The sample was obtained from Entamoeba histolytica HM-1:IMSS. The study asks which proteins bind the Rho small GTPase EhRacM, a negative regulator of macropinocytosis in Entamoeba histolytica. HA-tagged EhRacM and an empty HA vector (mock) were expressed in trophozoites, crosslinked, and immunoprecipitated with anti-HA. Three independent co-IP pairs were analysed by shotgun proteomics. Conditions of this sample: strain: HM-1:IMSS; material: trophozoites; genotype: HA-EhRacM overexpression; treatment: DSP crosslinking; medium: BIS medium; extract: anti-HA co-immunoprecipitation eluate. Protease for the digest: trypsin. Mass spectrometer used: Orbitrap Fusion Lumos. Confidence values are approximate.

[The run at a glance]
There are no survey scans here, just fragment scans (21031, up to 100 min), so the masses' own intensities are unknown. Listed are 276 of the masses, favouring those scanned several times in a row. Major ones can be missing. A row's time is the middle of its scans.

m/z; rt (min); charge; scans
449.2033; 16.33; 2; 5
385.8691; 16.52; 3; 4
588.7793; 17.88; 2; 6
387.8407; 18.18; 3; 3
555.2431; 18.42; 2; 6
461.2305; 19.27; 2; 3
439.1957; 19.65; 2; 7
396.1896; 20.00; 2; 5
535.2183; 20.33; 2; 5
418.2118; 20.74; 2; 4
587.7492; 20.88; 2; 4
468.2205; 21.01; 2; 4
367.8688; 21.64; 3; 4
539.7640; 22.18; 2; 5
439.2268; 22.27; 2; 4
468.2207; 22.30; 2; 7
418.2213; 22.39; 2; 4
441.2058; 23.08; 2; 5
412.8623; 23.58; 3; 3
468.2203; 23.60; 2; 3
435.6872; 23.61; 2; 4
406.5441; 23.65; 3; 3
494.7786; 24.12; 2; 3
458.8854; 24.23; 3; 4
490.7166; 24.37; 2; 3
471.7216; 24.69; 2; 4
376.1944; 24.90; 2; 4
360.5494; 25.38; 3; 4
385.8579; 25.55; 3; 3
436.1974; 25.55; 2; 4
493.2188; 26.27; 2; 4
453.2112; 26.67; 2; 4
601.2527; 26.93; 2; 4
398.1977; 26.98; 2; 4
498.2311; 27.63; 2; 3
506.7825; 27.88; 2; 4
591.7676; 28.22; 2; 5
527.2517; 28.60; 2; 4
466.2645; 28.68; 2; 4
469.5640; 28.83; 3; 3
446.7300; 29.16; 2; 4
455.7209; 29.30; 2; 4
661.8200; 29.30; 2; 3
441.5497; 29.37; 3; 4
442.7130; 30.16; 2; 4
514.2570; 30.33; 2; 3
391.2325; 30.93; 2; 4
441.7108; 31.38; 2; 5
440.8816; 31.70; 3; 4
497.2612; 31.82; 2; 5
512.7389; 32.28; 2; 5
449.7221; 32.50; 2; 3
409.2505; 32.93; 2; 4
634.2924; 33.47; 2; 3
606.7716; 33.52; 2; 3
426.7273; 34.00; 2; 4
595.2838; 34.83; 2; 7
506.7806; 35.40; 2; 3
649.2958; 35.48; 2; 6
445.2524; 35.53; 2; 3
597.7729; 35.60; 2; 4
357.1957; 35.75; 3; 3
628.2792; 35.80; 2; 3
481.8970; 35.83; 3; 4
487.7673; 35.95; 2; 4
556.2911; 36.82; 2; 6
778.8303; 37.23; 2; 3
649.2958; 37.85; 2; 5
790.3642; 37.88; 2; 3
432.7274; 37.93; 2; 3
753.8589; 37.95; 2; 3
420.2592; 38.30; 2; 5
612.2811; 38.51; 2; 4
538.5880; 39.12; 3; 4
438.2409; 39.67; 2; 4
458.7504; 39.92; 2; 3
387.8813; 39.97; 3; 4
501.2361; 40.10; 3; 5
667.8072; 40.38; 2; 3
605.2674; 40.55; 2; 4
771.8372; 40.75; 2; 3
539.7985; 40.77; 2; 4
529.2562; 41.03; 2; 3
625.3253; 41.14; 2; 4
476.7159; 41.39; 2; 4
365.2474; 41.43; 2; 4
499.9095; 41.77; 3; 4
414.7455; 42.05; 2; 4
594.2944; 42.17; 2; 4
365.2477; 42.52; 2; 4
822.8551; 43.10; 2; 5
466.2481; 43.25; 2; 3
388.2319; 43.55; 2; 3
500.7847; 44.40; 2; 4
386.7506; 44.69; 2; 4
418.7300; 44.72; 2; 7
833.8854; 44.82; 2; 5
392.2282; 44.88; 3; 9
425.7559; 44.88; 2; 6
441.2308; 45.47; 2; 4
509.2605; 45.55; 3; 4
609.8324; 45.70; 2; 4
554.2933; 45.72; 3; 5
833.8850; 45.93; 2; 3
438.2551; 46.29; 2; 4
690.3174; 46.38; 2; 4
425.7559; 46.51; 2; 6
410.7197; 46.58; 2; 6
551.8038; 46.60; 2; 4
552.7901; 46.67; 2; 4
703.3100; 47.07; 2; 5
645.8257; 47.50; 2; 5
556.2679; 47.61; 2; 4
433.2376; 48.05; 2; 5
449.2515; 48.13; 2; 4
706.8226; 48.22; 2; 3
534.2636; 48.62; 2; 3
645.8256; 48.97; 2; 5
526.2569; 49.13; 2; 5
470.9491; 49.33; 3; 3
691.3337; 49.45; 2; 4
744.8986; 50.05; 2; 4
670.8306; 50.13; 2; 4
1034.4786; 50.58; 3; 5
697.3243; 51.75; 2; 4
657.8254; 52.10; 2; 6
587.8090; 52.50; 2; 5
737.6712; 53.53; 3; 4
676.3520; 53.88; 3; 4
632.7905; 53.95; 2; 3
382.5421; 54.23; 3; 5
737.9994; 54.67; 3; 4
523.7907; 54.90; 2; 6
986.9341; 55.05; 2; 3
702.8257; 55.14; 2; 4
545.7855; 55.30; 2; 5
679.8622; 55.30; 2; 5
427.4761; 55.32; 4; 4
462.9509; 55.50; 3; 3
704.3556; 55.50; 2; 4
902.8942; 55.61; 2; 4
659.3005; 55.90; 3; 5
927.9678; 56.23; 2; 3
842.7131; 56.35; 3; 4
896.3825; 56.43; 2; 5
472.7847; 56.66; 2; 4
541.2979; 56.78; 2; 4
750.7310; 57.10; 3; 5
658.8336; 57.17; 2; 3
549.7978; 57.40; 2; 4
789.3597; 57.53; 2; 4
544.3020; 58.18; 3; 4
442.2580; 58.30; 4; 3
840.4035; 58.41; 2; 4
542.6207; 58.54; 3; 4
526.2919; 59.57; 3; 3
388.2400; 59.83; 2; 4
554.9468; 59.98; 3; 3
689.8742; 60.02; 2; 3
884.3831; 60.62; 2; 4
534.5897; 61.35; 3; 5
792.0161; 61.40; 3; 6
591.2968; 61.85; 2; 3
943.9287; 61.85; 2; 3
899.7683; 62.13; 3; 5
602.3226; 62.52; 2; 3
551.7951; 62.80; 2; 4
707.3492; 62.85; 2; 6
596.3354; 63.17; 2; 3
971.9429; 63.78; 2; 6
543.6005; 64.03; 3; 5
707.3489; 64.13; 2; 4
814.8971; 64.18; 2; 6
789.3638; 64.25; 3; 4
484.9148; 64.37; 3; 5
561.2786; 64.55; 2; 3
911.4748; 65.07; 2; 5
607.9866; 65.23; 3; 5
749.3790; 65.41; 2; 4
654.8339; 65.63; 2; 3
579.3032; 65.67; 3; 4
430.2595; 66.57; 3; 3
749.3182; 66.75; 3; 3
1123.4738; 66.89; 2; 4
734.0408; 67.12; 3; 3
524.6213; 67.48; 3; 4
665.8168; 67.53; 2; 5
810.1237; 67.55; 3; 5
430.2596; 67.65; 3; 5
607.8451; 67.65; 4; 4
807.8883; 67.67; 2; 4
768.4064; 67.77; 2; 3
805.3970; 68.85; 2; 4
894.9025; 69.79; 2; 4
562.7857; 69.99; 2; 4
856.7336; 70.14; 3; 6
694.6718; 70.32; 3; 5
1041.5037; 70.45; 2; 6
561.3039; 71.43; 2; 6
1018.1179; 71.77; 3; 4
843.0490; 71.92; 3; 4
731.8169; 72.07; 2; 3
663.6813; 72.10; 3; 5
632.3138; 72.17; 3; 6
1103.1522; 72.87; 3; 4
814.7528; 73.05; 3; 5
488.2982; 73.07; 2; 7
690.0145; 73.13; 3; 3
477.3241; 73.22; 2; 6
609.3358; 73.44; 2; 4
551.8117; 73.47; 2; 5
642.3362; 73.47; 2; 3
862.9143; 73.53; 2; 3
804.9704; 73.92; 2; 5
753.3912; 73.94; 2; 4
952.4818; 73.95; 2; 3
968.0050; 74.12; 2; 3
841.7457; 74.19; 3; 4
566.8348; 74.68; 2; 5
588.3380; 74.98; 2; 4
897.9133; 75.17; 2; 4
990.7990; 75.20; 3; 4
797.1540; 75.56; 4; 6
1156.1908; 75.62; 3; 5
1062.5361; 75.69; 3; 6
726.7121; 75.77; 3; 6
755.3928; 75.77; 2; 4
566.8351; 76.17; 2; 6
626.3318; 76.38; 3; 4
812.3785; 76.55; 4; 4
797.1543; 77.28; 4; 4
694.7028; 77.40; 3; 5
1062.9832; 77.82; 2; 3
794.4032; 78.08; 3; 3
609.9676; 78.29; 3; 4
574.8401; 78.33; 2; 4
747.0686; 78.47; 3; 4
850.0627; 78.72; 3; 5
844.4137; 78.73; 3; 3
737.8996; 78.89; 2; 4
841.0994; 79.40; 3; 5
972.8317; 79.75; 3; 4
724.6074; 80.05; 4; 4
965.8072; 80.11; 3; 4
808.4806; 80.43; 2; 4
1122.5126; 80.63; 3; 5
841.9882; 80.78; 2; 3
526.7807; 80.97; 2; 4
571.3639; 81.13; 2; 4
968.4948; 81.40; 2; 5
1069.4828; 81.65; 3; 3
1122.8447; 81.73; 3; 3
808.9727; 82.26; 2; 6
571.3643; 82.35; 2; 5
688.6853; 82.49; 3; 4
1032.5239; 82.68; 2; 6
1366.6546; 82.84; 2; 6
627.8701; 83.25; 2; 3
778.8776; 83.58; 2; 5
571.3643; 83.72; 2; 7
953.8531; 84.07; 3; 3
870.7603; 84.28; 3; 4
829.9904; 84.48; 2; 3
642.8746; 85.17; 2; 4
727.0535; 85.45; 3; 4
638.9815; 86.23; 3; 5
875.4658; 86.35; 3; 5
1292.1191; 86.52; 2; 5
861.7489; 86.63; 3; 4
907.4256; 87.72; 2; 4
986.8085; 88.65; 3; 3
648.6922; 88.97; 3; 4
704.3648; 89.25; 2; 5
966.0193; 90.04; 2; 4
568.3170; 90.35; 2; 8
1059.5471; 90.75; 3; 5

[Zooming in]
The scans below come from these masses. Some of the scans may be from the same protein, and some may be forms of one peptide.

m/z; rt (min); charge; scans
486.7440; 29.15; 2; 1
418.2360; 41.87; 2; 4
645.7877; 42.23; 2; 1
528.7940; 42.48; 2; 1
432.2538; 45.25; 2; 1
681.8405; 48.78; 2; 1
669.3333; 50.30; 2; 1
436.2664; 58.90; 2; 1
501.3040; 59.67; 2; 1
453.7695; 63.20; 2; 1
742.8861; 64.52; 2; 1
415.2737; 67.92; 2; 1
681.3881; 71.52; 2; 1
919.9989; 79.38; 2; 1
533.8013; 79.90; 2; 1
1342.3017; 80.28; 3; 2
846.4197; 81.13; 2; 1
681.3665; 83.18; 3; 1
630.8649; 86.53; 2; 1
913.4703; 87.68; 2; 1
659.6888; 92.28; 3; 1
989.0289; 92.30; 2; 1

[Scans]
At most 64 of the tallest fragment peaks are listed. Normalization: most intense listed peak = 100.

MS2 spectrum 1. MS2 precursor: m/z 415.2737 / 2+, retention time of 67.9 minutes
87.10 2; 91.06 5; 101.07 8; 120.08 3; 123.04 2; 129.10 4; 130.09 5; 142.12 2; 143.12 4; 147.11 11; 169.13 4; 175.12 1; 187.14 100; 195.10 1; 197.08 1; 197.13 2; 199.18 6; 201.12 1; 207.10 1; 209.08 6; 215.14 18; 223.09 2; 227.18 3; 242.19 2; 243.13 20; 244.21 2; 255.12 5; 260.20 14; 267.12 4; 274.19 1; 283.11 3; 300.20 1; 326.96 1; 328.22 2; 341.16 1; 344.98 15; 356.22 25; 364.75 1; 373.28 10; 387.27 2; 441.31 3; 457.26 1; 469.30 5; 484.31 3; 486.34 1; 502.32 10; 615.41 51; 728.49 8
Ions assigned: 147.11 -> y1 +K, 260.20 -> y2 +I, 373.28 -> y3 +L, 502.32 -> y4 +E, 615.41 -> y5 +L, 728.49 -> y6 +L, 364.75 -> y6(2+), 215.14 -> b2 +TL, 328.22 -> b3 +L, 457.26 -> b4 +E, 129.10 -> y1-H2O, 130.09 -> y1-NH3, 242.19 -> y2-H2O, 484.31 -> y4-H2O, 197.13 -> b2-H2O, 187.14 -> a2, 199.18 -> int(LL-CO), 227.18 -> int(LL), 243.13 -> int(LE), 356.22 -> int(LLE), 469.30 -> int(LLEL)
Best match: TLLELIK 90%; TIIEIIK 5%
The sequence fits with Ile and with Leu.
From: Rap-GAP domain-containing protein (EHI_138990, B1N3Q0)

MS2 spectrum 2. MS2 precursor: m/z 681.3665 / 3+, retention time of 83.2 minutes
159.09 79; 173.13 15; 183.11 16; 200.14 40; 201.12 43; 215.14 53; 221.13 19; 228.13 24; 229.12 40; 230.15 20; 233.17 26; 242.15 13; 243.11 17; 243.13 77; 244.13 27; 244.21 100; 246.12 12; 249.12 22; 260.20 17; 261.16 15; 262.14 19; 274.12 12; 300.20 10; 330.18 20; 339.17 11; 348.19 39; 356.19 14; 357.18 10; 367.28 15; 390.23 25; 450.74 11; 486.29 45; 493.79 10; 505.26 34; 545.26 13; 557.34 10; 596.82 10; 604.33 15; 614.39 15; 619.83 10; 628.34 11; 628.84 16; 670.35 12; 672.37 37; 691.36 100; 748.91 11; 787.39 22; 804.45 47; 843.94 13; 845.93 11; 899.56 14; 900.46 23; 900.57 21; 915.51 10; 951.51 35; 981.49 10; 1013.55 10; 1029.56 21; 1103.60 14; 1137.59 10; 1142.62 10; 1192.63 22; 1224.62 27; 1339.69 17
Ions assigned: 260.20 -> y2 +LK, 486.29 -> y4 +PE, 614.39 -> y5 +K, 915.51 -> y8 +DSV, 1029.56 -> y9 +N, 1192.63 -> y10 +Y, 596.82 -> y10(2+), 1339.69 -> y11 +F, 670.35 -> y11(2+), 843.94 -> y14(2+) +FSL, 243.13 -> b2 +IE, 215.14 -> a2, 330.18 -> int(IFS-H2O), 348.19 -> int(IFS)
Best match: IEIFSLFYNDSVKPELK 99%
From: THO complex subunitTHOC2 C-terminal domain-containing protein (EHI_185590, C4M8D0)

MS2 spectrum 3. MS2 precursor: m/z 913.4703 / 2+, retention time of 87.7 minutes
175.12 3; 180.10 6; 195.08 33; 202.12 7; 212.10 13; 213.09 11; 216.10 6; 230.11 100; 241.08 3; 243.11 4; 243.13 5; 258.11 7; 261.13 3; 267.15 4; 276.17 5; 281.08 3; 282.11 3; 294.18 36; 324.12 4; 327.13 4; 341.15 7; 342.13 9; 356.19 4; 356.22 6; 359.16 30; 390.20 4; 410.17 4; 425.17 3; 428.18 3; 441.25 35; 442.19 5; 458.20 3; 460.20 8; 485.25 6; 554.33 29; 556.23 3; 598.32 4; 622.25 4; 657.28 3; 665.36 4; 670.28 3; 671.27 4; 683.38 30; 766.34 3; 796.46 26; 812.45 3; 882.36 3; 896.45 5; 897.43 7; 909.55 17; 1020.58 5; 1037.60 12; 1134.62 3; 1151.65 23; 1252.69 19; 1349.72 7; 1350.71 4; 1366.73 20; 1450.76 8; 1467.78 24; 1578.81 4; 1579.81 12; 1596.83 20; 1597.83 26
Ions assigned: 294.18 -> y2 +FK, 441.25 -> y3 +F, 554.33 -> y4 +L, 683.38 -> y5 +E, 796.46 -> y6 +L, 909.55 -> y7 +L, 1037.60 -> y8 +Q, 1151.65 -> y9 +N, 1252.69 -> y10 +T, 1366.73 -> y11 +N, 1467.78 -> y12 +T, 1596.83 -> y13 +E, 230.11 -> b2 +TQ, 359.16 -> b3 +E, 460.20 -> b4 +T, 276.17 -> y2-H2O, 665.36 -> y5-H2O, 1020.58 -> y8-NH3, 1134.62 -> y9-NH3, 1349.72 -> y11-NH3, 1450.76 -> y12-NH3, 1578.81 -> y13-H2O, 1579.81 -> y13-NH3, 212.10 -> b2-H2O, 213.09 -> b2-NH3, 341.15 -> b3-H2O, 342.13 -> b3-NH3, 442.19 -> b4-H2O, 556.23 -> b5-H2O, 657.28 -> b6-H2O, 202.12 -> a2, 216.10 -> int(TN), 243.11 -> int(NQ), 243.13 -> int(LE), 258.11 -> int(QE), 356.19 -> int(NQL), 356.22 -> int(LLE), 390.20 -> int(ELF), 458.20 -> int(NTNQ), 1597.83 -> y13+i
Best match: TQETNTNQLLELFFK 99%
From: Rap-GAP domain-containing protein (EHI_138990, B1N3Q0)

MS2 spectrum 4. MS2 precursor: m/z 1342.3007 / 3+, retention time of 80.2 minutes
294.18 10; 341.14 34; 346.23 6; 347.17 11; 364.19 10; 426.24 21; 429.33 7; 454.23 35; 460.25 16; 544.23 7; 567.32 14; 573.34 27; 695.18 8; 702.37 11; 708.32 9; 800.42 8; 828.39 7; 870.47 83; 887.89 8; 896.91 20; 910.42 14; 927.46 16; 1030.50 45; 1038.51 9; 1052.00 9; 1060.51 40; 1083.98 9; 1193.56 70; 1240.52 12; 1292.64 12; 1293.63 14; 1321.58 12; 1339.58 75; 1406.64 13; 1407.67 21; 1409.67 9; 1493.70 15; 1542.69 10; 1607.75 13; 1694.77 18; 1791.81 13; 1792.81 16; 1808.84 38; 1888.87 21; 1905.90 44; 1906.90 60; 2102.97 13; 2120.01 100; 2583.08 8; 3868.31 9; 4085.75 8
Ions assigned: 347.17 -> y3 +DGR, 460.25 -> y4 +L, 573.34 -> y5 +L, 702.37 -> y6 +E, 870.47 -> y8 +PA, 1030.50 -> y9 +C(cam), 1193.56 -> y10 +Y, 1292.64 -> y11 +V, 1493.70 -> y13 +SN, 1607.75 -> y14 +N, 1694.77 -> y15 +S, 1808.84 -> y16 +N, 2120.01 -> y19 +PTI, 1060.51 -> y19(2+), 364.19 -> b3 +SYL, 708.32 -> b6 +SQE, 1240.52 -> b10, 1339.58 -> b11 +V, 1792.81 -> b15, 896.91 -> b15(2+), 1905.90 -> b16 +I, 1791.81 -> y16-NH3, 2102.97 -> y19-NH3, 1052.00 -> y19-NH3(2+), 1321.58 -> b11-H2O, 887.89 -> b15-H2O(2+), 1888.87 -> b16-NH3, 1407.67 -> b25-H2O(2+), 341.14 -> int(PEN), 426.24 -> int(PTIN), 454.23 -> int(PENL), 567.32 -> int(PENLI), 1906.90 -> b16+i
Best match: SYLSQEEDC(cam)KVPENLIPTINSNSNVYC(cam)PAELLDGR 99%
From: Rap-GAP domain-containing protein (EHI_138990, B1N3Q0)

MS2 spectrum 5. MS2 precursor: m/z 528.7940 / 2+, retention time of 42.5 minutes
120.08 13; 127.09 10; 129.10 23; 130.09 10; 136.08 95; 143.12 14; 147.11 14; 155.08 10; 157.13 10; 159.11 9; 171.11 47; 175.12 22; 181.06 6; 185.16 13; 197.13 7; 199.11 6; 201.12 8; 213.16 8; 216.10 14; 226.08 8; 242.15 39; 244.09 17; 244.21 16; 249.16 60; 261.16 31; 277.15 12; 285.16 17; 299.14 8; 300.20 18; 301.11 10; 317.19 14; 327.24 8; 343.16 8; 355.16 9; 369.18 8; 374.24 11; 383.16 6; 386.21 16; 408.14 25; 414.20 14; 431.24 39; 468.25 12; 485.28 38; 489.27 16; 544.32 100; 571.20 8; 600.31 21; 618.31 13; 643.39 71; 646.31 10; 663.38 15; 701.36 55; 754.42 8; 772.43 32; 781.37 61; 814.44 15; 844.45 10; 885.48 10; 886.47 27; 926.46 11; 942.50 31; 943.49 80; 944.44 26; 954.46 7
Ions assigned: 175.12 -> y1 +R, 317.19 -> y3 +AA, 431.24 -> y4 +N, 544.32 -> y5 +L, 643.39 -> y6 +V, 772.43 -> y7 +E, 886.47 -> y8 +N, 943.49 -> y9 +G, 171.11 -> b2 +LG, 285.16 -> b3 +N, 414.20 -> b4 +E, 754.42 -> y7-H2O, 143.12 -> a2, 301.11 -> int(GNE), 343.16 -> int(NEV)
Best match: LGNEVLNAAR 99%
From: Rap-GAP domain-containing protein (EHI_138990, B1N3Q0)
Further peaks fit a co-eluting peptide: IGAITDVPNR/2 at m/z 528.30, with 242.15 -> b3, 386.21 -> y3, 485.28 -> y4, 600.31 -> y5, 701.36 -> y6, 814.44 -> y7, 885.48 -> y8, 942.50 -> y9

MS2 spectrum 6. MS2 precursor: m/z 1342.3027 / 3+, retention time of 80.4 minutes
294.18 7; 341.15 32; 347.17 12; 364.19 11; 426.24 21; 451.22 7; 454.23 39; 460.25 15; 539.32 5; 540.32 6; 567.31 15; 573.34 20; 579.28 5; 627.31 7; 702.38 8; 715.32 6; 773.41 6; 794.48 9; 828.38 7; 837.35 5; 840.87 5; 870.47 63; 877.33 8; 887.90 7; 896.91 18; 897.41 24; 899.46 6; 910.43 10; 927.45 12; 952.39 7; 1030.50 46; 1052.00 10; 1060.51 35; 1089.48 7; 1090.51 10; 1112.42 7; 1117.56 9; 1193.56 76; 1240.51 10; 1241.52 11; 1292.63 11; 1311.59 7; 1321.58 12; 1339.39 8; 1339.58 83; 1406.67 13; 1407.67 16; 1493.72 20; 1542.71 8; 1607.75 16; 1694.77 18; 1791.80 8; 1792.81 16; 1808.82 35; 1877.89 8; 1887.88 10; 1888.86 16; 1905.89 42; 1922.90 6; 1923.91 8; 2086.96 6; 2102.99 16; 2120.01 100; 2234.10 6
The same precursor as scan 4 and at about the same time. Recurring here: that scan's y9, y10, y11, y13, y14, y16, y19 and y19(2+).
Ions assigned: 347.17 -> y3 +DGR, 460.25 -> y4 +L, 573.34 -> y5 +L, 702.38 -> y6 +E, 773.41 -> y7 +A, 870.47 -> y8 +P, 1030.50 -> y9 +C(cam), 1193.56 -> y10 +Y, 1292.63 -> y11 +V, 1406.67 -> y12 +N, 1493.72 -> y13 +S, 1607.75 -> y14 +N, 1808.82 -> y16 +NS, 2120.01 -> y19 +PTI, 1060.51 -> y19(2+), 364.19 -> b3 +SYL, 451.22 -> b4 +S, 579.28 -> b5 +Q, 837.35 -> b7 +EE, 952.39 -> b8 +D, 1112.42 -> b9 +C(cam), 1240.51 -> b10 +K, 1339.58 -> b11 +V, 1792.81 -> b15, 896.91 -> b15(2+), 1905.89 -> b16 +I, 1791.80 -> y16-NH3, 2102.99 -> y19-NH3, 1052.00 -> y19-NH3(2+), 1321.58 -> b11-H2O, 887.90 -> b15-H2O(2+), 1888.86 -> b16-NH3, 2086.96 -> b18-NH3, 1407.67 -> b25-H2O(2+), 1311.59 -> a11, 1877.89 -> a16, 341.15 -> int(PEN), 426.24 -> int(PTIN), 454.23 -> int(PENL), 567.31 -> int(PENLI), 627.31 -> int(PTINSN), 897.41 -> b15(2+)+i, 1241.52 -> b10+i
Best match: SYLSQEEDC(cam)KVPENLIPTINSNSNVYC(cam)PAELLDGR 99%
From: Rap-GAP domain-containing protein (EHI_138990, B1N3Q0)

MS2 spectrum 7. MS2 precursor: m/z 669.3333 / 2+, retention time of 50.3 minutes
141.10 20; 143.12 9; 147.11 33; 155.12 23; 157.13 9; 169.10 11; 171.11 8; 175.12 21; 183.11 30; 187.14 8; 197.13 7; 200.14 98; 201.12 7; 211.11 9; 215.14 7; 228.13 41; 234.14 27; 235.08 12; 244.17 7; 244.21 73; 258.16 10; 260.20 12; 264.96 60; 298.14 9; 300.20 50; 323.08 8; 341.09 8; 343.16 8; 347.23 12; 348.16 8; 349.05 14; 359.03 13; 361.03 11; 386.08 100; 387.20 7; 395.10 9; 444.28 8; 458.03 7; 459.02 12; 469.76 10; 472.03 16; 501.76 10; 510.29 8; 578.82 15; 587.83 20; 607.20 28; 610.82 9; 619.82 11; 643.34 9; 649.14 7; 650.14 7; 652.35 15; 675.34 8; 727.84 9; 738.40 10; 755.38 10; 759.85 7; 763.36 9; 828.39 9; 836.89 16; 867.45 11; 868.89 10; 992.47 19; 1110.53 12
Ions assigned: 147.11 -> y1 +K, 234.14 -> y2 +S, 347.23 -> y3 +I, 738.40 -> y6 +DYL, 867.45 -> y7 +E, 1110.53 -> y9 +DQ, 228.13 -> b2 +LN, 343.16 -> b3 +D, 211.11 -> b2-NH3, 200.14 -> a2
Best match: LNDQEDYLISK 99%
From: THO complex subunitTHOC2 C-terminal domain-containing protein (EHI_185590, C4M8D0)

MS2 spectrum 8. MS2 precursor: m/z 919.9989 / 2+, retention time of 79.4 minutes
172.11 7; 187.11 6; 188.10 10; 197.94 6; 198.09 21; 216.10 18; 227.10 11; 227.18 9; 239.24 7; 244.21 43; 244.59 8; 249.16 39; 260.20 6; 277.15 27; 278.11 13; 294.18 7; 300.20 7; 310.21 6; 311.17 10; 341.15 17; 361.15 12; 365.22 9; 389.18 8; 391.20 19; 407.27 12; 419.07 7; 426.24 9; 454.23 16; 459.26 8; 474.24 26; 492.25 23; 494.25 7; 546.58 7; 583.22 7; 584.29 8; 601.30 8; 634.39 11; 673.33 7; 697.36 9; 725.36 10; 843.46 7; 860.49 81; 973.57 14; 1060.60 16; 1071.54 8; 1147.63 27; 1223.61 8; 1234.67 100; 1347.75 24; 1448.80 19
Ions assigned: 260.20 -> y2 +LK, 407.27 -> y3 +F, 634.39 -> y5 +NI, 860.49 -> y7 +PE, 973.57 -> y8 +L, 1060.60 -> y9 +S, 1147.63 -> y10 +S, 1234.67 -> y11 +S, 1347.75 -> y12 +I, 1448.80 -> y13 +T, 277.15 -> b2 +LY, 391.20 -> b3 +N, 492.25 -> b4 +T, 843.46 -> y7-NH3, 474.24 -> b4-H2O, 249.16 -> a2, 188.10 -> int(NT-CO), 198.09 -> int(NT-H2O), 216.10 -> int(NT), 227.10 -> int(PE), 278.11 -> int(YN), 341.15 -> int(PEN), 454.23 -> int(LPEN), 601.30 -> int(PENIF)
Best match: LYNTISSSLPENIFLK 99%
From: THO complex subunitTHOC2 C-terminal domain-containing protein (EHI_185590, C4M8D0)

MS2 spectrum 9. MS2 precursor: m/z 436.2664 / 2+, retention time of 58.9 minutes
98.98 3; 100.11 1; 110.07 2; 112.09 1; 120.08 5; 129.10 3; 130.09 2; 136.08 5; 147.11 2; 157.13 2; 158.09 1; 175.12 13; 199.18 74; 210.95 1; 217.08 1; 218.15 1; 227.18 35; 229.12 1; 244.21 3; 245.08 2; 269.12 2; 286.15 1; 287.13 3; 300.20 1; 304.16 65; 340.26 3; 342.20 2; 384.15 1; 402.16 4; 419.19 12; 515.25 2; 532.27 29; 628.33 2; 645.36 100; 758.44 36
Ions assigned: 175.12 -> y1 +R, 304.16 -> y2 +E, 419.19 -> y3 +D, 532.27 -> y4 +L, 645.36 -> y5 +L, 758.44 -> y6 +L, 227.18 -> b2 +IL, 340.26 -> b3 +L, 158.09 -> y1-NH3, 286.15 -> y2-H2O, 287.13 -> y2-NH3, 402.16 -> y3-NH3, 515.25 -> y4-NH3, 628.33 -> y5-NH3, 199.18 -> a2, 217.08 -> int(DE-CO), 229.12 -> int(LD), 245.08 -> int(DE), 342.20 -> int(LLD), 112.09 -> imm R-NH3
Best match: ILLLDER 99%
From: Rap-GAP domain-containing protein (EHI_138990, B1N3Q0)

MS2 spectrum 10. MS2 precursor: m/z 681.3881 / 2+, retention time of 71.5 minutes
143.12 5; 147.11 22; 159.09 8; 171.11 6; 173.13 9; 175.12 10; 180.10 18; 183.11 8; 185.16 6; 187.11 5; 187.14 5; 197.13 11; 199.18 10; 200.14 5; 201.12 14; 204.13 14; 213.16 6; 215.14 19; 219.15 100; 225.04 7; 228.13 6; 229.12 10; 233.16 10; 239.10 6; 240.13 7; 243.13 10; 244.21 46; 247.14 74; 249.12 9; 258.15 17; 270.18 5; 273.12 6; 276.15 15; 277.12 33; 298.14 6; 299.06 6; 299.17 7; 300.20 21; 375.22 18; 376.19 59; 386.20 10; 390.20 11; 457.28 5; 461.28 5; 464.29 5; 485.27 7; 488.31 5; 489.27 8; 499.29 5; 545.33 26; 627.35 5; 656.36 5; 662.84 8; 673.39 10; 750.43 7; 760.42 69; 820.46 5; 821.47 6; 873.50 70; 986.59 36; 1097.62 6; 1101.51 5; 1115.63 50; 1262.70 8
Ions assigned: 147.11 -> y1 +K, 276.15 -> y2 +E, 375.22 -> y3 +V, 488.31 -> y4 +L, 545.33 -> y5 +G, 673.39 -> y6 +Q, 760.42 -> y7 +S, 873.50 -> y8 +L, 986.59 -> y9 +I, 1115.63 -> y10 +E, 1262.70 -> y11 +F, 247.14 -> b2 +VF, 376.19 -> b3 +E, 489.27 -> b4 +I, 258.15 -> y2-H2O, 656.36 -> y6-NH3, 1097.62 -> y10-H2O, 219.15 -> a2, 461.28 -> a4, 143.12 -> int(GL-CO), 171.11 -> int(GL), 173.13 -> int(LS-CO), 183.11 -> int(LS-H2O), 185.16 -> int(LV-CO), 201.12 -> int(LS), 213.16 -> int(LV), 215.14 -> int(EI-CO), 229.12 -> int(VE), 243.13 -> int(EI), 249.12 -> int(FE-CO), 270.18 -> int(GLV), 273.12 -> int(SQG), 277.12 -> int(FE), 299.17 -> int(QGL), 386.20 -> int(LSQG), 390.20 -> int(FEI)
Best match: VFEILSQGLVEK 99%
From: THO complex subunitTHOC2 C-terminal domain-containing protein (EHI_185590, C4M8D0)

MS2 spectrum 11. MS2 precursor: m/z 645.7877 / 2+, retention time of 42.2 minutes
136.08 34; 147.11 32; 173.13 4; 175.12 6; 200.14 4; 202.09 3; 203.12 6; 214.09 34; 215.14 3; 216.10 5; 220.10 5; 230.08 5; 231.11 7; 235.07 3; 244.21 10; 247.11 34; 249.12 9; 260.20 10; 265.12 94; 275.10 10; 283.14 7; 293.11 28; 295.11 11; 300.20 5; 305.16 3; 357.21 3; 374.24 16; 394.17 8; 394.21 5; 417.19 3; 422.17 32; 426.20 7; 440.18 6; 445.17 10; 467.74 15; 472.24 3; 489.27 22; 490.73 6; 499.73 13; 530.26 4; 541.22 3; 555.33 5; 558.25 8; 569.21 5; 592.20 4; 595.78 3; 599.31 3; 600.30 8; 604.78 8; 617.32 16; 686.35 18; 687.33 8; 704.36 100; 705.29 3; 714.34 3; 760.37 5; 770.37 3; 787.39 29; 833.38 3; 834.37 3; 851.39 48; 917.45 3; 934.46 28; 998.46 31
Ions assigned: 147.11 -> y1 +K, 260.20 -> y2 +I, 374.24 -> y3 +N, 489.27 -> y4 +D, 617.32 -> y5 +Q, 704.36 -> y6 +S, 851.39 -> y7 +M(ox), 426.20 -> y7(2+), 998.46 -> y8 +F, 499.73 -> y8(2+), 293.11 -> b2 +EY, 440.18 -> b3 +F, 357.21 -> y3-NH3, 472.24 -> y4-NH3, 599.31 -> y5-H2O, 600.30 -> y5-NH3, 686.35 -> y6-H2O, 687.33 -> y6-NH3, 787.39 -> y7-CH4SO, 833.38 -> y7-H2O, 834.37 -> y7-NH3, 417.19 -> y7-H2O(2+), 934.46 -> y8-CH4SO, 467.74 -> y8-CH4SO(2+), 490.73 -> y8-H2O(2+), 275.10 -> b2-H2O, 422.17 -> b3-H2O, 569.21 -> b4-H2O, 265.12 -> a2, 216.10 -> int(SQ), 230.08 -> int(DN), 235.07 -> int(M(ox)S), 295.11 -> int(FM(ox)), 445.17 -> int(SQDN), 136.08 -> imm Y
Best match: EYFM(ox)SQDNIK 99%
From: Rap-GAP domain-containing protein (EHI_138990, B1N3Q0)

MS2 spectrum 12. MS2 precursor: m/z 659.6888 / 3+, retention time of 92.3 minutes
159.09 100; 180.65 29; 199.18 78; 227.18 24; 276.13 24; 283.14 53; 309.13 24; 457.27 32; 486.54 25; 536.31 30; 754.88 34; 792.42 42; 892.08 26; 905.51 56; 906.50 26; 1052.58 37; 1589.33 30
Ions assigned: 536.31 -> y4, 792.42 -> y6 +QQ, 905.51 -> y7 +L, 1052.58 -> y8 +F, 227.18 -> b2 +II, 457.27 -> b4 +ET, 199.18 -> a2, 276.13 -> int(QF), 283.14 -> int(PGQ), 159.09 -> imm W
Best match: IIETPGQWFLQQFLEK 90%
From: Rap-GAP domain-containing protein (EHI_138990, B1N3Q0)

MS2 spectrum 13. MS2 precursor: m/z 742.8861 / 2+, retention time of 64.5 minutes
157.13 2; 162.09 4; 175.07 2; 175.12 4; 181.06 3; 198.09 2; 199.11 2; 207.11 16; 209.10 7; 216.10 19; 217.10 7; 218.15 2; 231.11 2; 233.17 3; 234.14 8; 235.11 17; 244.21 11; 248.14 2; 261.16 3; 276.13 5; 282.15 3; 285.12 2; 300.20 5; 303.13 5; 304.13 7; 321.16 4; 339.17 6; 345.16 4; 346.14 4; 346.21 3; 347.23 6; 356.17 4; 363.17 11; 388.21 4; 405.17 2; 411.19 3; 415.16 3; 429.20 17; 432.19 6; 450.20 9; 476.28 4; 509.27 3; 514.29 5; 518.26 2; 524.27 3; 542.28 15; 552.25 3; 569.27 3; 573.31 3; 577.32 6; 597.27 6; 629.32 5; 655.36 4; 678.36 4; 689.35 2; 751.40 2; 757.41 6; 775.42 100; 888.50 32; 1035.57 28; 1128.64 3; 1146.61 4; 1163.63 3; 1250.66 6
Ions assigned: 234.14 -> y2 +SK, 347.23 -> y3 +I, 476.28 -> y4 +E, 577.32 -> y5 +T, 678.36 -> y6 +T, 775.42 -> y7 +P, 388.21 -> y7(2+), 888.50 -> y8 +L, 1035.57 -> y9 +F, 1163.63 -> y10 +Q, 1250.66 -> y11 +S, 235.11 -> b2 +FS, 450.20 -> b4 +SQ, 597.27 -> b5 +F, 757.41 -> y7-H2O, 1146.61 -> y10-NH3, 573.31 -> y10-H2O(2+), 217.10 -> b2-H2O, 304.13 -> b3-H2O, 432.19 -> b4-H2O, 207.11 -> a2, 569.27 -> a5, 175.07 -> int(SS), 198.09 -> int(SQ-H2O), 199.11 -> int(PT), 216.10 -> int(SQ), 233.17 -> int(FL-CO), 248.14 -> int(QF-CO), 261.16 -> int(FL), 276.13 -> int(QF), 285.12 -> int(SSQ-H2O), 303.13 -> int(SSQ), 345.16 -> int(SQF-H2O), 363.17 -> int(SQF), 429.20 -> int(PTTE), 542.28 -> int(PTTEI), 629.32 -> int(PTTEIS)
Best match: FSSQFLPTTEISK 99%
From: Rap-GAP domain-containing protein (EHI_138990, B1N3Q0)

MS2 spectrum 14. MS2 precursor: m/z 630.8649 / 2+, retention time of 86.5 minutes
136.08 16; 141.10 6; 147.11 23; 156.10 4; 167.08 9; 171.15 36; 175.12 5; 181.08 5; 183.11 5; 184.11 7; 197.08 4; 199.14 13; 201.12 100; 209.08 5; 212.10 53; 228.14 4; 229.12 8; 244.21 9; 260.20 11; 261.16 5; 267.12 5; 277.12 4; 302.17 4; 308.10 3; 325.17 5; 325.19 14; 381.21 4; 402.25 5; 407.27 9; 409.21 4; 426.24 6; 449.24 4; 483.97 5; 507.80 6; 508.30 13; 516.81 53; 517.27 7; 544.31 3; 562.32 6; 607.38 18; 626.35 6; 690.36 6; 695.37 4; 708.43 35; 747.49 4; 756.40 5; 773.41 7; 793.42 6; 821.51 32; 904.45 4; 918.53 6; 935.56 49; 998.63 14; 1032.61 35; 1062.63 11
Ions assigned: 147.11 -> y1 +K, 260.20 -> y2 +I, 407.27 -> y3 +F, 607.38 -> y5 +SL, 708.43 -> y6 +T, 821.51 -> y7 +L, 935.56 -> y8 +N, 1032.61 -> y9 +P, 516.81 -> y9(2+), 229.12 -> b2 +DI, 918.53 -> y8-NH3, 507.80 -> y9-H2O(2+), 508.30 -> y9-NH3(2+), 201.12 -> a2, 184.11 -> int(PN-CO), 212.10 -> int(PN), 228.14 -> int(NL), 261.16 -> int(LF), 302.17 -> int(LTS), 325.19 -> int(IPN), 426.24 -> int(PNLT), 449.24 -> int(TSLF), 626.35 -> int(PNLTSL)
Best match: DIPNLTSLFIK 99%
From: THO complex subunitTHOC2 C-terminal domain-containing protein (EHI_185590, C4M8D0)

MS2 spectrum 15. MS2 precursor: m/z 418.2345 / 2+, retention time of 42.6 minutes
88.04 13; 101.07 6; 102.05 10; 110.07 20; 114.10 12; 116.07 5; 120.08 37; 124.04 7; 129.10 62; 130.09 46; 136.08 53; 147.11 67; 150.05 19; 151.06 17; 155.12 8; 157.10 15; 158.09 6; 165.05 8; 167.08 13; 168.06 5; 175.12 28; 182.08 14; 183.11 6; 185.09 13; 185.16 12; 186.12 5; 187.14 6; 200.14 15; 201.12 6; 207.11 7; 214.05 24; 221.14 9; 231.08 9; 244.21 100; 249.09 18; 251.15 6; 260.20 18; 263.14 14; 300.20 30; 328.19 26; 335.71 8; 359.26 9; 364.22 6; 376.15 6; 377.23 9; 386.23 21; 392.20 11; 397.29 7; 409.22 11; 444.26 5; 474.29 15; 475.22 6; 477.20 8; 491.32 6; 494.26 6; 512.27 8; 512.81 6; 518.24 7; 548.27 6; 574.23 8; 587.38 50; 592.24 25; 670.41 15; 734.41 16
Ions assigned: 147.11 -> y1 +K, 260.20 -> y2 +I, 359.26 -> y3 +V, 474.29 -> y4 +D, 587.38 -> y5 +L, 734.41 -> y6 +M(ox), 249.09 -> b2 +TM(ox), 477.20 -> b4 +LD, 129.10 -> y1-H2O, 130.09 -> y1-NH3, 670.41 -> y6-CH4SO, 185.09 -> b2-CH4SO, 231.08 -> b2-H2O, 512.27 -> b5-CH4SO, 386.23 -> precursor-CH4SO(2+), 409.22 -> precursor-H2O(2+), 328.19 -> int(LDV), 376.15 -> int(M(ox)LD), 475.22 -> int(M(ox)LDV), 88.04 -> imm D
Best match: TM(ox)LDVIK 99%
From: Rap-GAP domain-containing protein (EHI_138990, B1N3Q0)

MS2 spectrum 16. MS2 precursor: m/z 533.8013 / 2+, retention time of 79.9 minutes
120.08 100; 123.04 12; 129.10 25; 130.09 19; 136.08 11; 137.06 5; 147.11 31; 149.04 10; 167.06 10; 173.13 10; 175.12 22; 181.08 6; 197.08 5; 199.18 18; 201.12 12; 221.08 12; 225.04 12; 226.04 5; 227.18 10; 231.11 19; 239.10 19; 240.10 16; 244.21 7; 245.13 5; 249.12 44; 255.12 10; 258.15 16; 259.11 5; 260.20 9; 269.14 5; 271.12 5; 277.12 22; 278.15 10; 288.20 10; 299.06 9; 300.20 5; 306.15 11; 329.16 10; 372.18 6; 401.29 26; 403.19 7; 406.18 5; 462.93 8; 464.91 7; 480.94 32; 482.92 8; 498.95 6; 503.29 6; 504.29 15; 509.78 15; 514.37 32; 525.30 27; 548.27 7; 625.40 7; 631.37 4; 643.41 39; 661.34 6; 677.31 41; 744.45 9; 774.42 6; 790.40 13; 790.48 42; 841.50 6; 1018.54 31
Ions assigned: 175.12 -> y1 +R, 288.20 -> y2 +I, 401.29 -> y3 +L, 514.37 -> y4 +I, 643.41 -> y5 +E, 790.48 -> y6 +F, 277.12 -> b2 +EF, 625.40 -> y5-H2O, 259.11 -> b2-H2O, 406.18 -> b3-H2O, 249.12 -> a2, 503.29 -> int(FEIL), 120.08 -> imm F
Best match: EFFEILIR 99%
From: Rap-GAP domain-containing protein (EHI_138990, B1N3Q0)

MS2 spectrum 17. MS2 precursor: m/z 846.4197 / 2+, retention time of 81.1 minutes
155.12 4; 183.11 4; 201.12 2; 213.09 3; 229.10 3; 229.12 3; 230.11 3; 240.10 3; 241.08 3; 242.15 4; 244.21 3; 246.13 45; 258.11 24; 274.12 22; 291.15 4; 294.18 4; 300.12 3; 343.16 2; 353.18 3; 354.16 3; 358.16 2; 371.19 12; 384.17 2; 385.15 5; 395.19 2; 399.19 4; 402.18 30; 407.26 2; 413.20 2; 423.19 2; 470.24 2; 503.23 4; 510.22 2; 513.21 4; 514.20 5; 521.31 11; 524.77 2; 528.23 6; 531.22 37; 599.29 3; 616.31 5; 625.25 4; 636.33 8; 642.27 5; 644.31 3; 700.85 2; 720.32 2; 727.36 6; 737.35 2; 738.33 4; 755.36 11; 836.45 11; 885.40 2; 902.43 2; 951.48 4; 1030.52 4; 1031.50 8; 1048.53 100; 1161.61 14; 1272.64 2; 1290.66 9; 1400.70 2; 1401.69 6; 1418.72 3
Ions assigned: 294.18 -> y2 +FK, 407.26 -> y3 +L, 521.31 -> y4 +N, 636.33 -> y5 +D, 836.45 -> y7 +SI, 951.48 -> y8 +D, 1048.53 -> y9 +P, 524.77 -> y9(2+), 1161.61 -> y10 +I, 1290.66 -> y11 +E, 1418.72 -> y12 +Q, 274.12 -> b2 +C(cam)L, 402.18 -> b3 +Q, 531.22 -> b4 +E, 644.31 -> b5 +I, 1030.52 -> y9-H2O, 1031.50 -> y9-NH3, 1272.64 -> y11-H2O, 1400.70 -> y12-H2O, 1401.69 -> y12-NH3, 700.85 -> y12-H2O(2+), 384.17 -> b3-H2O, 385.15 -> b3-NH3, 513.21 -> b4-H2O, 514.20 -> b4-NH3, 246.13 -> a2, 503.23 -> a4, 616.31 -> a5, 183.11 -> int(SI-H2O), 201.12 -> int(SI), 213.09 -> int(PD), 229.12 -> int(ID), 230.11 -> int(QE-CO), 240.10 -> int(QE-H2O), 242.15 -> int(LQ), 258.11 -> int(QE), 300.12 -> int(PDS), 343.16 -> int(IDN), 353.18 -> int(LQE-H2O), 371.19 -> int(LQE), 413.20 -> int(IPDS), 528.23 -> int(PDSID), 642.27 -> int(PDSIDN)
Best match: C(cam)LQEIPDSIDNLFK 99%
From: Rap-GAP domain-containing protein (EHI_138990, B1N3Q0)

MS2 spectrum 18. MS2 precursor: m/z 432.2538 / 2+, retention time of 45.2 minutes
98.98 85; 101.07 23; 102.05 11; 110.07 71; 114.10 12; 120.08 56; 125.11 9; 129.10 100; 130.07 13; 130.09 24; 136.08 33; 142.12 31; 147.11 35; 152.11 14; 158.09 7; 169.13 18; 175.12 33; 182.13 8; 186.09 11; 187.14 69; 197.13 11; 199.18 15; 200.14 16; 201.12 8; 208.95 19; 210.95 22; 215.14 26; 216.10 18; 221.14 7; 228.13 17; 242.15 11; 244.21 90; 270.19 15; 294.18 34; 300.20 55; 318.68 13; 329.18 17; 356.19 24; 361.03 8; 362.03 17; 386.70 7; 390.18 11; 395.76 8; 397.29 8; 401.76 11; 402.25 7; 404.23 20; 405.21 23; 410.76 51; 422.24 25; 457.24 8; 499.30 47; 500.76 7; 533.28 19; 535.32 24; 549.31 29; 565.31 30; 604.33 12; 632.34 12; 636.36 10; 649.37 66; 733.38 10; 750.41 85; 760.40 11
Ions assigned: 147.11 -> y1 +K, 294.18 -> y2 +F, 422.24 -> y3 +Q, 535.32 -> y4 +I, 649.37 -> y5 +N, 750.41 -> y6 +T, 215.14 -> b2 +LT, 329.18 -> b3 +N, 129.10 -> y1-H2O, 130.09 -> y1-NH3, 404.23 -> y3-H2O, 405.21 -> y3-NH3, 632.34 -> y5-NH3, 733.38 -> y6-NH3, 197.13 -> b2-H2O, 187.14 -> a2, 356.19 -> int(NIQ), 457.24 -> int(TNIQ), 101.07 -> imm Q, 120.08 -> imm F
Best match: LTNIQFK 99%
From: Rap-GAP domain-containing protein (EHI_138990, B1N3Q0)

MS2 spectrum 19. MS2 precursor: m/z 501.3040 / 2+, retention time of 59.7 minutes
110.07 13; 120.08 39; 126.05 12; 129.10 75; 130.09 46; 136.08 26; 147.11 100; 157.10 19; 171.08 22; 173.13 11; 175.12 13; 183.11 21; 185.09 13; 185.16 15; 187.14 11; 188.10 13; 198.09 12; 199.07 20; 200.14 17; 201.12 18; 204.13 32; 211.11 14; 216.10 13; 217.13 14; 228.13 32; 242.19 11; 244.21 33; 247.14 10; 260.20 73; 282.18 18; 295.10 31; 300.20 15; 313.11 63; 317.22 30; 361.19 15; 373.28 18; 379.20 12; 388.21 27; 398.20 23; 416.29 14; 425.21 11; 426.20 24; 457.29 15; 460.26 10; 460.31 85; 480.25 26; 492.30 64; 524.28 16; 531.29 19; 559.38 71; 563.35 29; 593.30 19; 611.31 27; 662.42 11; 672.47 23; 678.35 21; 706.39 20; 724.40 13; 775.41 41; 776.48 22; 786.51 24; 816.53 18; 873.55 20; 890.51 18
Ions assigned: 147.11 -> y1 +K, 260.20 -> y2 +L, 373.28 -> y3 +I, 460.31 -> y4 +S, 559.38 -> y5 +V, 672.47 -> y6 +L, 786.51 -> y7 +N, 216.10 -> b2 +QS, 129.10 -> y1-H2O, 130.09 -> y1-NH3, 242.19 -> y2-H2O, 198.09 -> b2-H2O, 199.07 -> b2-NH3, 313.11 -> b3-NH3, 425.21 -> b4-H2O, 426.20 -> b4-NH3, 524.28 -> b5-H2O, 611.31 -> b6-H2O, 724.40 -> b7-H2O, 188.10 -> a2, 492.30 -> precursor-H2O(2+), 173.13 -> int(SI-CO), 183.11 -> int(SI-H2O), 201.12 -> int(SI)
Best match: QSNLVSILK 99%
From: Rap-GAP domain-containing protein (EHI_138990, B1N3Q0)
Further peaks fit a co-eluting peptide: LNNVFVIGK/2 at m/z 502.30, with 204.13 -> y2, 228.13 -> b2, 317.22 -> y3, 416.29 -> y4, 563.35 -> y5, 662.42 -> y6, 890.51 -> y8

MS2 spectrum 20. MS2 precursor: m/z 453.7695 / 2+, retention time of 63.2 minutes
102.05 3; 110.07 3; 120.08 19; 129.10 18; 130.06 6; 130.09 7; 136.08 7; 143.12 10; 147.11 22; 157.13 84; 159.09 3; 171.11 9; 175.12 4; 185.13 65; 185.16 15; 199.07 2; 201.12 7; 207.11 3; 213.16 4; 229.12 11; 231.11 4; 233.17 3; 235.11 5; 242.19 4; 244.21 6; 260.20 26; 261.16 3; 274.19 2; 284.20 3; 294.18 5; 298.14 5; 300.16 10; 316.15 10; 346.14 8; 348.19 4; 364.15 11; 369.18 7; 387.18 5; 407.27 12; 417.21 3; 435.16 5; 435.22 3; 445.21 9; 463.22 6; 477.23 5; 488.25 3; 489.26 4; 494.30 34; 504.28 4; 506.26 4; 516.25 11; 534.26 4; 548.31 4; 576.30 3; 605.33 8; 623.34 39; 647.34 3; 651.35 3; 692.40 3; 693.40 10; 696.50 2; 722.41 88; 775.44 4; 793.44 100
Ions assigned: 147.11 -> y1 +K, 260.20 -> y2 +L, 407.27 -> y3 +F, 494.30 -> y4 +S, 623.34 -> y5 +E, 722.41 -> y6 +V, 793.44 -> y7 +A, 185.13 -> b2 +IA, 284.20 -> b3 +V, 647.34 -> b6 +ESF, 129.10 -> y1-H2O, 130.09 -> y1-NH3, 242.19 -> y2-H2O, 605.33 -> y5-H2O, 775.44 -> y7-H2O, 157.13 -> a2, 143.12 -> int(AV-CO), 171.11 -> int(AV), 201.12 -> int(VE-CO), 207.11 -> int(SF-CO), 229.12 -> int(VE), 233.17 -> int(FL-CO), 235.11 -> int(SF), 261.16 -> int(FL), 298.14 -> int(VES-H2O), 300.16 -> int(AVE), 316.15 -> int(VES), 346.14 -> int(ESF-H2O), 348.19 -> int(SFL), 364.15 -> int(ESF), 463.22 -> int(VESF), 477.23 -> int(ESFL), 102.05 -> imm E, 120.08 -> imm F
Best match: IAVESFLK 99%
From: Rap-GAP domain-containing protein (EHI_138990, B1N3Q0)

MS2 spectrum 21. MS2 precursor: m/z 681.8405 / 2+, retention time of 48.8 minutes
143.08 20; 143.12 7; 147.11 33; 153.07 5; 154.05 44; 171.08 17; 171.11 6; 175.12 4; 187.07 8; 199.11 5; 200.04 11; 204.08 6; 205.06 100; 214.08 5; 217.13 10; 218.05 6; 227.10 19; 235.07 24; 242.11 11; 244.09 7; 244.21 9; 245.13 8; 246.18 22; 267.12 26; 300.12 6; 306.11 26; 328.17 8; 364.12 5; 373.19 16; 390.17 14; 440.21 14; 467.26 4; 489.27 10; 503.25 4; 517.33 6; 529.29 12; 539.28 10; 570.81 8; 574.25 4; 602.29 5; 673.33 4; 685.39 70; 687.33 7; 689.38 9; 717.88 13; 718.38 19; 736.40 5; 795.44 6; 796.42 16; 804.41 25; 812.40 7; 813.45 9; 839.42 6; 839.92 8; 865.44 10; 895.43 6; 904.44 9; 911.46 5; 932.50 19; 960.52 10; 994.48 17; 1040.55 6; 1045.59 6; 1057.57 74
Ions assigned: 147.11 -> y1 +K, 246.18 -> y2 +V, 489.27 -> y4 +NE, 685.39 -> y6 +PV, 813.45 -> y7 +Q, 960.52 -> y8 +F, 1057.57 -> y9 +P, 529.29 -> y9(2+), 205.06 -> b2 +M(ox)G, 306.11 -> b3 +T, 795.44 -> y7-H2O, 796.42 -> y7-NH3, 1040.55 -> y9-NH3, 570.81 -> y10-H2O(2+), 242.11 -> b3-CH4SO, 673.33 -> precursor-NH3(2+), 171.11 -> int(TP-CO), 199.11 -> int(TP), 217.13 -> int(PF-CO), 244.09 -> int(NE), 245.13 -> int(PF), 373.19 -> int(PFQ), 440.21 -> int(PVNE), 539.28 -> int(PVNEV)
Best match: M(ox)GTPFQPVNEVK 99%
From: Rap-GAP domain-containing protein (EHI_138990, B1N3Q0)

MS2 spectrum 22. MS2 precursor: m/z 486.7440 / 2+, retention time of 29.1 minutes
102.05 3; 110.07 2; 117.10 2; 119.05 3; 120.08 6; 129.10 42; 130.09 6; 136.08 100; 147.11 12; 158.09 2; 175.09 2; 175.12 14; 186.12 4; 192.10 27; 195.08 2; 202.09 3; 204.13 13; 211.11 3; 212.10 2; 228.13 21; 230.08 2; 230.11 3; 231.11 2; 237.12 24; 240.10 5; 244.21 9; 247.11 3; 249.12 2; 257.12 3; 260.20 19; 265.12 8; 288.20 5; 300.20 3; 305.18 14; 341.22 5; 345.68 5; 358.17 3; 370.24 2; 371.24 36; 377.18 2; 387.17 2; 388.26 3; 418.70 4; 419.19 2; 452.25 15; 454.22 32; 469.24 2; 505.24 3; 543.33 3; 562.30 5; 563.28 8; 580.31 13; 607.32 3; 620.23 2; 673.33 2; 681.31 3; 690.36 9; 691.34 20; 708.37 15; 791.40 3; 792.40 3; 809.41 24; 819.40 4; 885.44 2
Ions assigned: 147.11 -> y1 +K, 204.13 -> y2 +G, 305.18 -> y3 +T, 452.25 -> y4 +F, 580.31 -> y5 +Q, 708.37 -> y6 +Q, 809.41 -> y7 +T, 265.12 -> b2 +YT, 129.10 -> y1-H2O, 130.09 -> y1-NH3, 186.12 -> y2-H2O, 562.30 -> y5-H2O, 563.28 -> y5-NH3, 690.36 -> y6-H2O, 691.34 -> y6-NH3, 345.68 -> y6-H2O(2+), 791.40 -> y7-H2O, 792.40 -> y7-NH3, 247.11 -> b2-H2O, 237.12 -> a2, 212.10 -> int(TQ-H2O), 230.11 -> int(TQ), 231.11 -> int(FT-H2O), 249.12 -> int(FT), 257.12 -> int(QQ), 358.17 -> int(TQQ), 377.18 -> int(QFT), 505.24 -> int(TQQF), 120.08 -> imm F, 136.08 -> imm Y
Best match: YTQQFTGK 99%
From: Rap-GAP domain-containing protein (EHI_138990, B1N3Q0)

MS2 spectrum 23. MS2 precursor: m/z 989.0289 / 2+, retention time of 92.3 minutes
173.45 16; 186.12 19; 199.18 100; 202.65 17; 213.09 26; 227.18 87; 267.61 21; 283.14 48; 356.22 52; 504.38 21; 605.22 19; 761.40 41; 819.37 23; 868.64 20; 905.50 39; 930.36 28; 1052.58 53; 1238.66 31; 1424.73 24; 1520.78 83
The same neutral mass as scan 12, at another charge and at about the same time. The peaks in common include scan 12's b2, y7 and y8.
Ions assigned: 905.50 -> y7, 1052.58 -> y8 +F, 1238.66 -> y9 +W, 1520.78 -> y12 +PGQ, 227.18 -> b2 +II, 356.22 -> b3 +E, 1424.73 -> b12-NH3, 199.18 -> a2, 283.14 -> int(PGQ)
Best match: IIETPGQWFLQQFLEK 90%
From: Rap-GAP domain-containing protein (EHI_138990, B1N3Q0)

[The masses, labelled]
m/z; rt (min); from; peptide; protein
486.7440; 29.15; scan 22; YTQQFTGK; Rap-GAP domain-containing protein (B1N3Q0)
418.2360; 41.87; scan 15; TM(ox)LDVIK; Rap-GAP domain-containing protein (B1N3Q0)
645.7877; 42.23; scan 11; EYFM(ox)SQDNIK; Rap-GAP domain-containing protein (B1N3Q0)
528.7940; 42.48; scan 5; LGNEVLNAAR; Rap-GAP domain-containing protein (B1N3Q0)
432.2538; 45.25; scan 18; LTNIQFK; Rap-GAP domain-containing protein (B1N3Q0)
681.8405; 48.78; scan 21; M(ox)GTPFQPVNEVK; Rap-GAP domain-containing protein (B1N3Q0)
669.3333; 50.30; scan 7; LNDQEDYLISK; THO complex subunitTHOC2 C-terminal domain-containing protein (C4M8D0)
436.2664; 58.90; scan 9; ILLLDER; Rap-GAP domain-containing protein (B1N3Q0)
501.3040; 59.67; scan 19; QSNLVSILK; Rap-GAP domain-containing protein (B1N3Q0)
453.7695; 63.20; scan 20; IAVESFLK; Rap-GAP domain-containing protein (B1N3Q0)
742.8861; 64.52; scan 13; FSSQFLPTTEISK; Rap-GAP domain-containing protein (B1N3Q0)
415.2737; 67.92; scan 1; TLLELIK; Rap-GAP domain-containing protein (B1N3Q0)
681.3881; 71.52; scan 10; VFEILSQGLVEK; THO complex subunitTHOC2 C-terminal domain-containing protein (C4M8D0)
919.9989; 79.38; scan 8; LYNTISSSLPENIFLK; THO complex subunitTHOC2 C-terminal domain-containing protein (C4M8D0)
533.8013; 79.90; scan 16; EFFEILIR; Rap-GAP domain-containing protein (B1N3Q0)
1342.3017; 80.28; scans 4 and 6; SYLSQEEDC(cam)KVPENLIPTINSNSNVYC(cam)PAELLDGR; Rap-GAP domain-containing protein (B1N3Q0)
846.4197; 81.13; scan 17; C(cam)LQEIPDSIDNLFK; Rap-GAP domain-containing protein (B1N3Q0)
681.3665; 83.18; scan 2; IEIFSLFYNDSVKPELK; THO complex subunitTHOC2 C-terminal domain-containing protein (C4M8D0)
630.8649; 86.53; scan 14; DIPNLTSLFIK; THO complex subunitTHOC2 C-terminal domain-containing protein (C4M8D0)
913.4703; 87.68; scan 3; TQETNTNQLLELFFK; Rap-GAP domain-containing protein (B1N3Q0)
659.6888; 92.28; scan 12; IIETPGQWFLQQFLEK; Rap-GAP domain-containing protein (B1N3Q0)
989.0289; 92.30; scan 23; IIETPGQWFLQQFLEK; Rap-GAP domain-containing protein (B1N3Q0)

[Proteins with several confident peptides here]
- Scans 1, 3, 4, 5, 6, 9, 11, 12, 13, 15, 16, 17, 18, 19, 20, 21, 22 and 23: 16 peptides of Rap-GAP domain-containing protein (EHI_138990, B1N3Q0). These scans cover residues 1-12, 21-28, 63-76, 89-108, 132-138, 159-218, 263-272, 278-284, 306-313, 323-331, 334-356 and 365-372 of its 1386 residues.
- Scans 2, 7, 8, 10 and 14: 5 peptides of THO complex subunitTHOC2 C-terminal domain-containing protein (EHI_185590, C4M8D0). These scans cover residues 243-259, 306-316, 417-427, 773-788 and 904-915 of its 993 residues.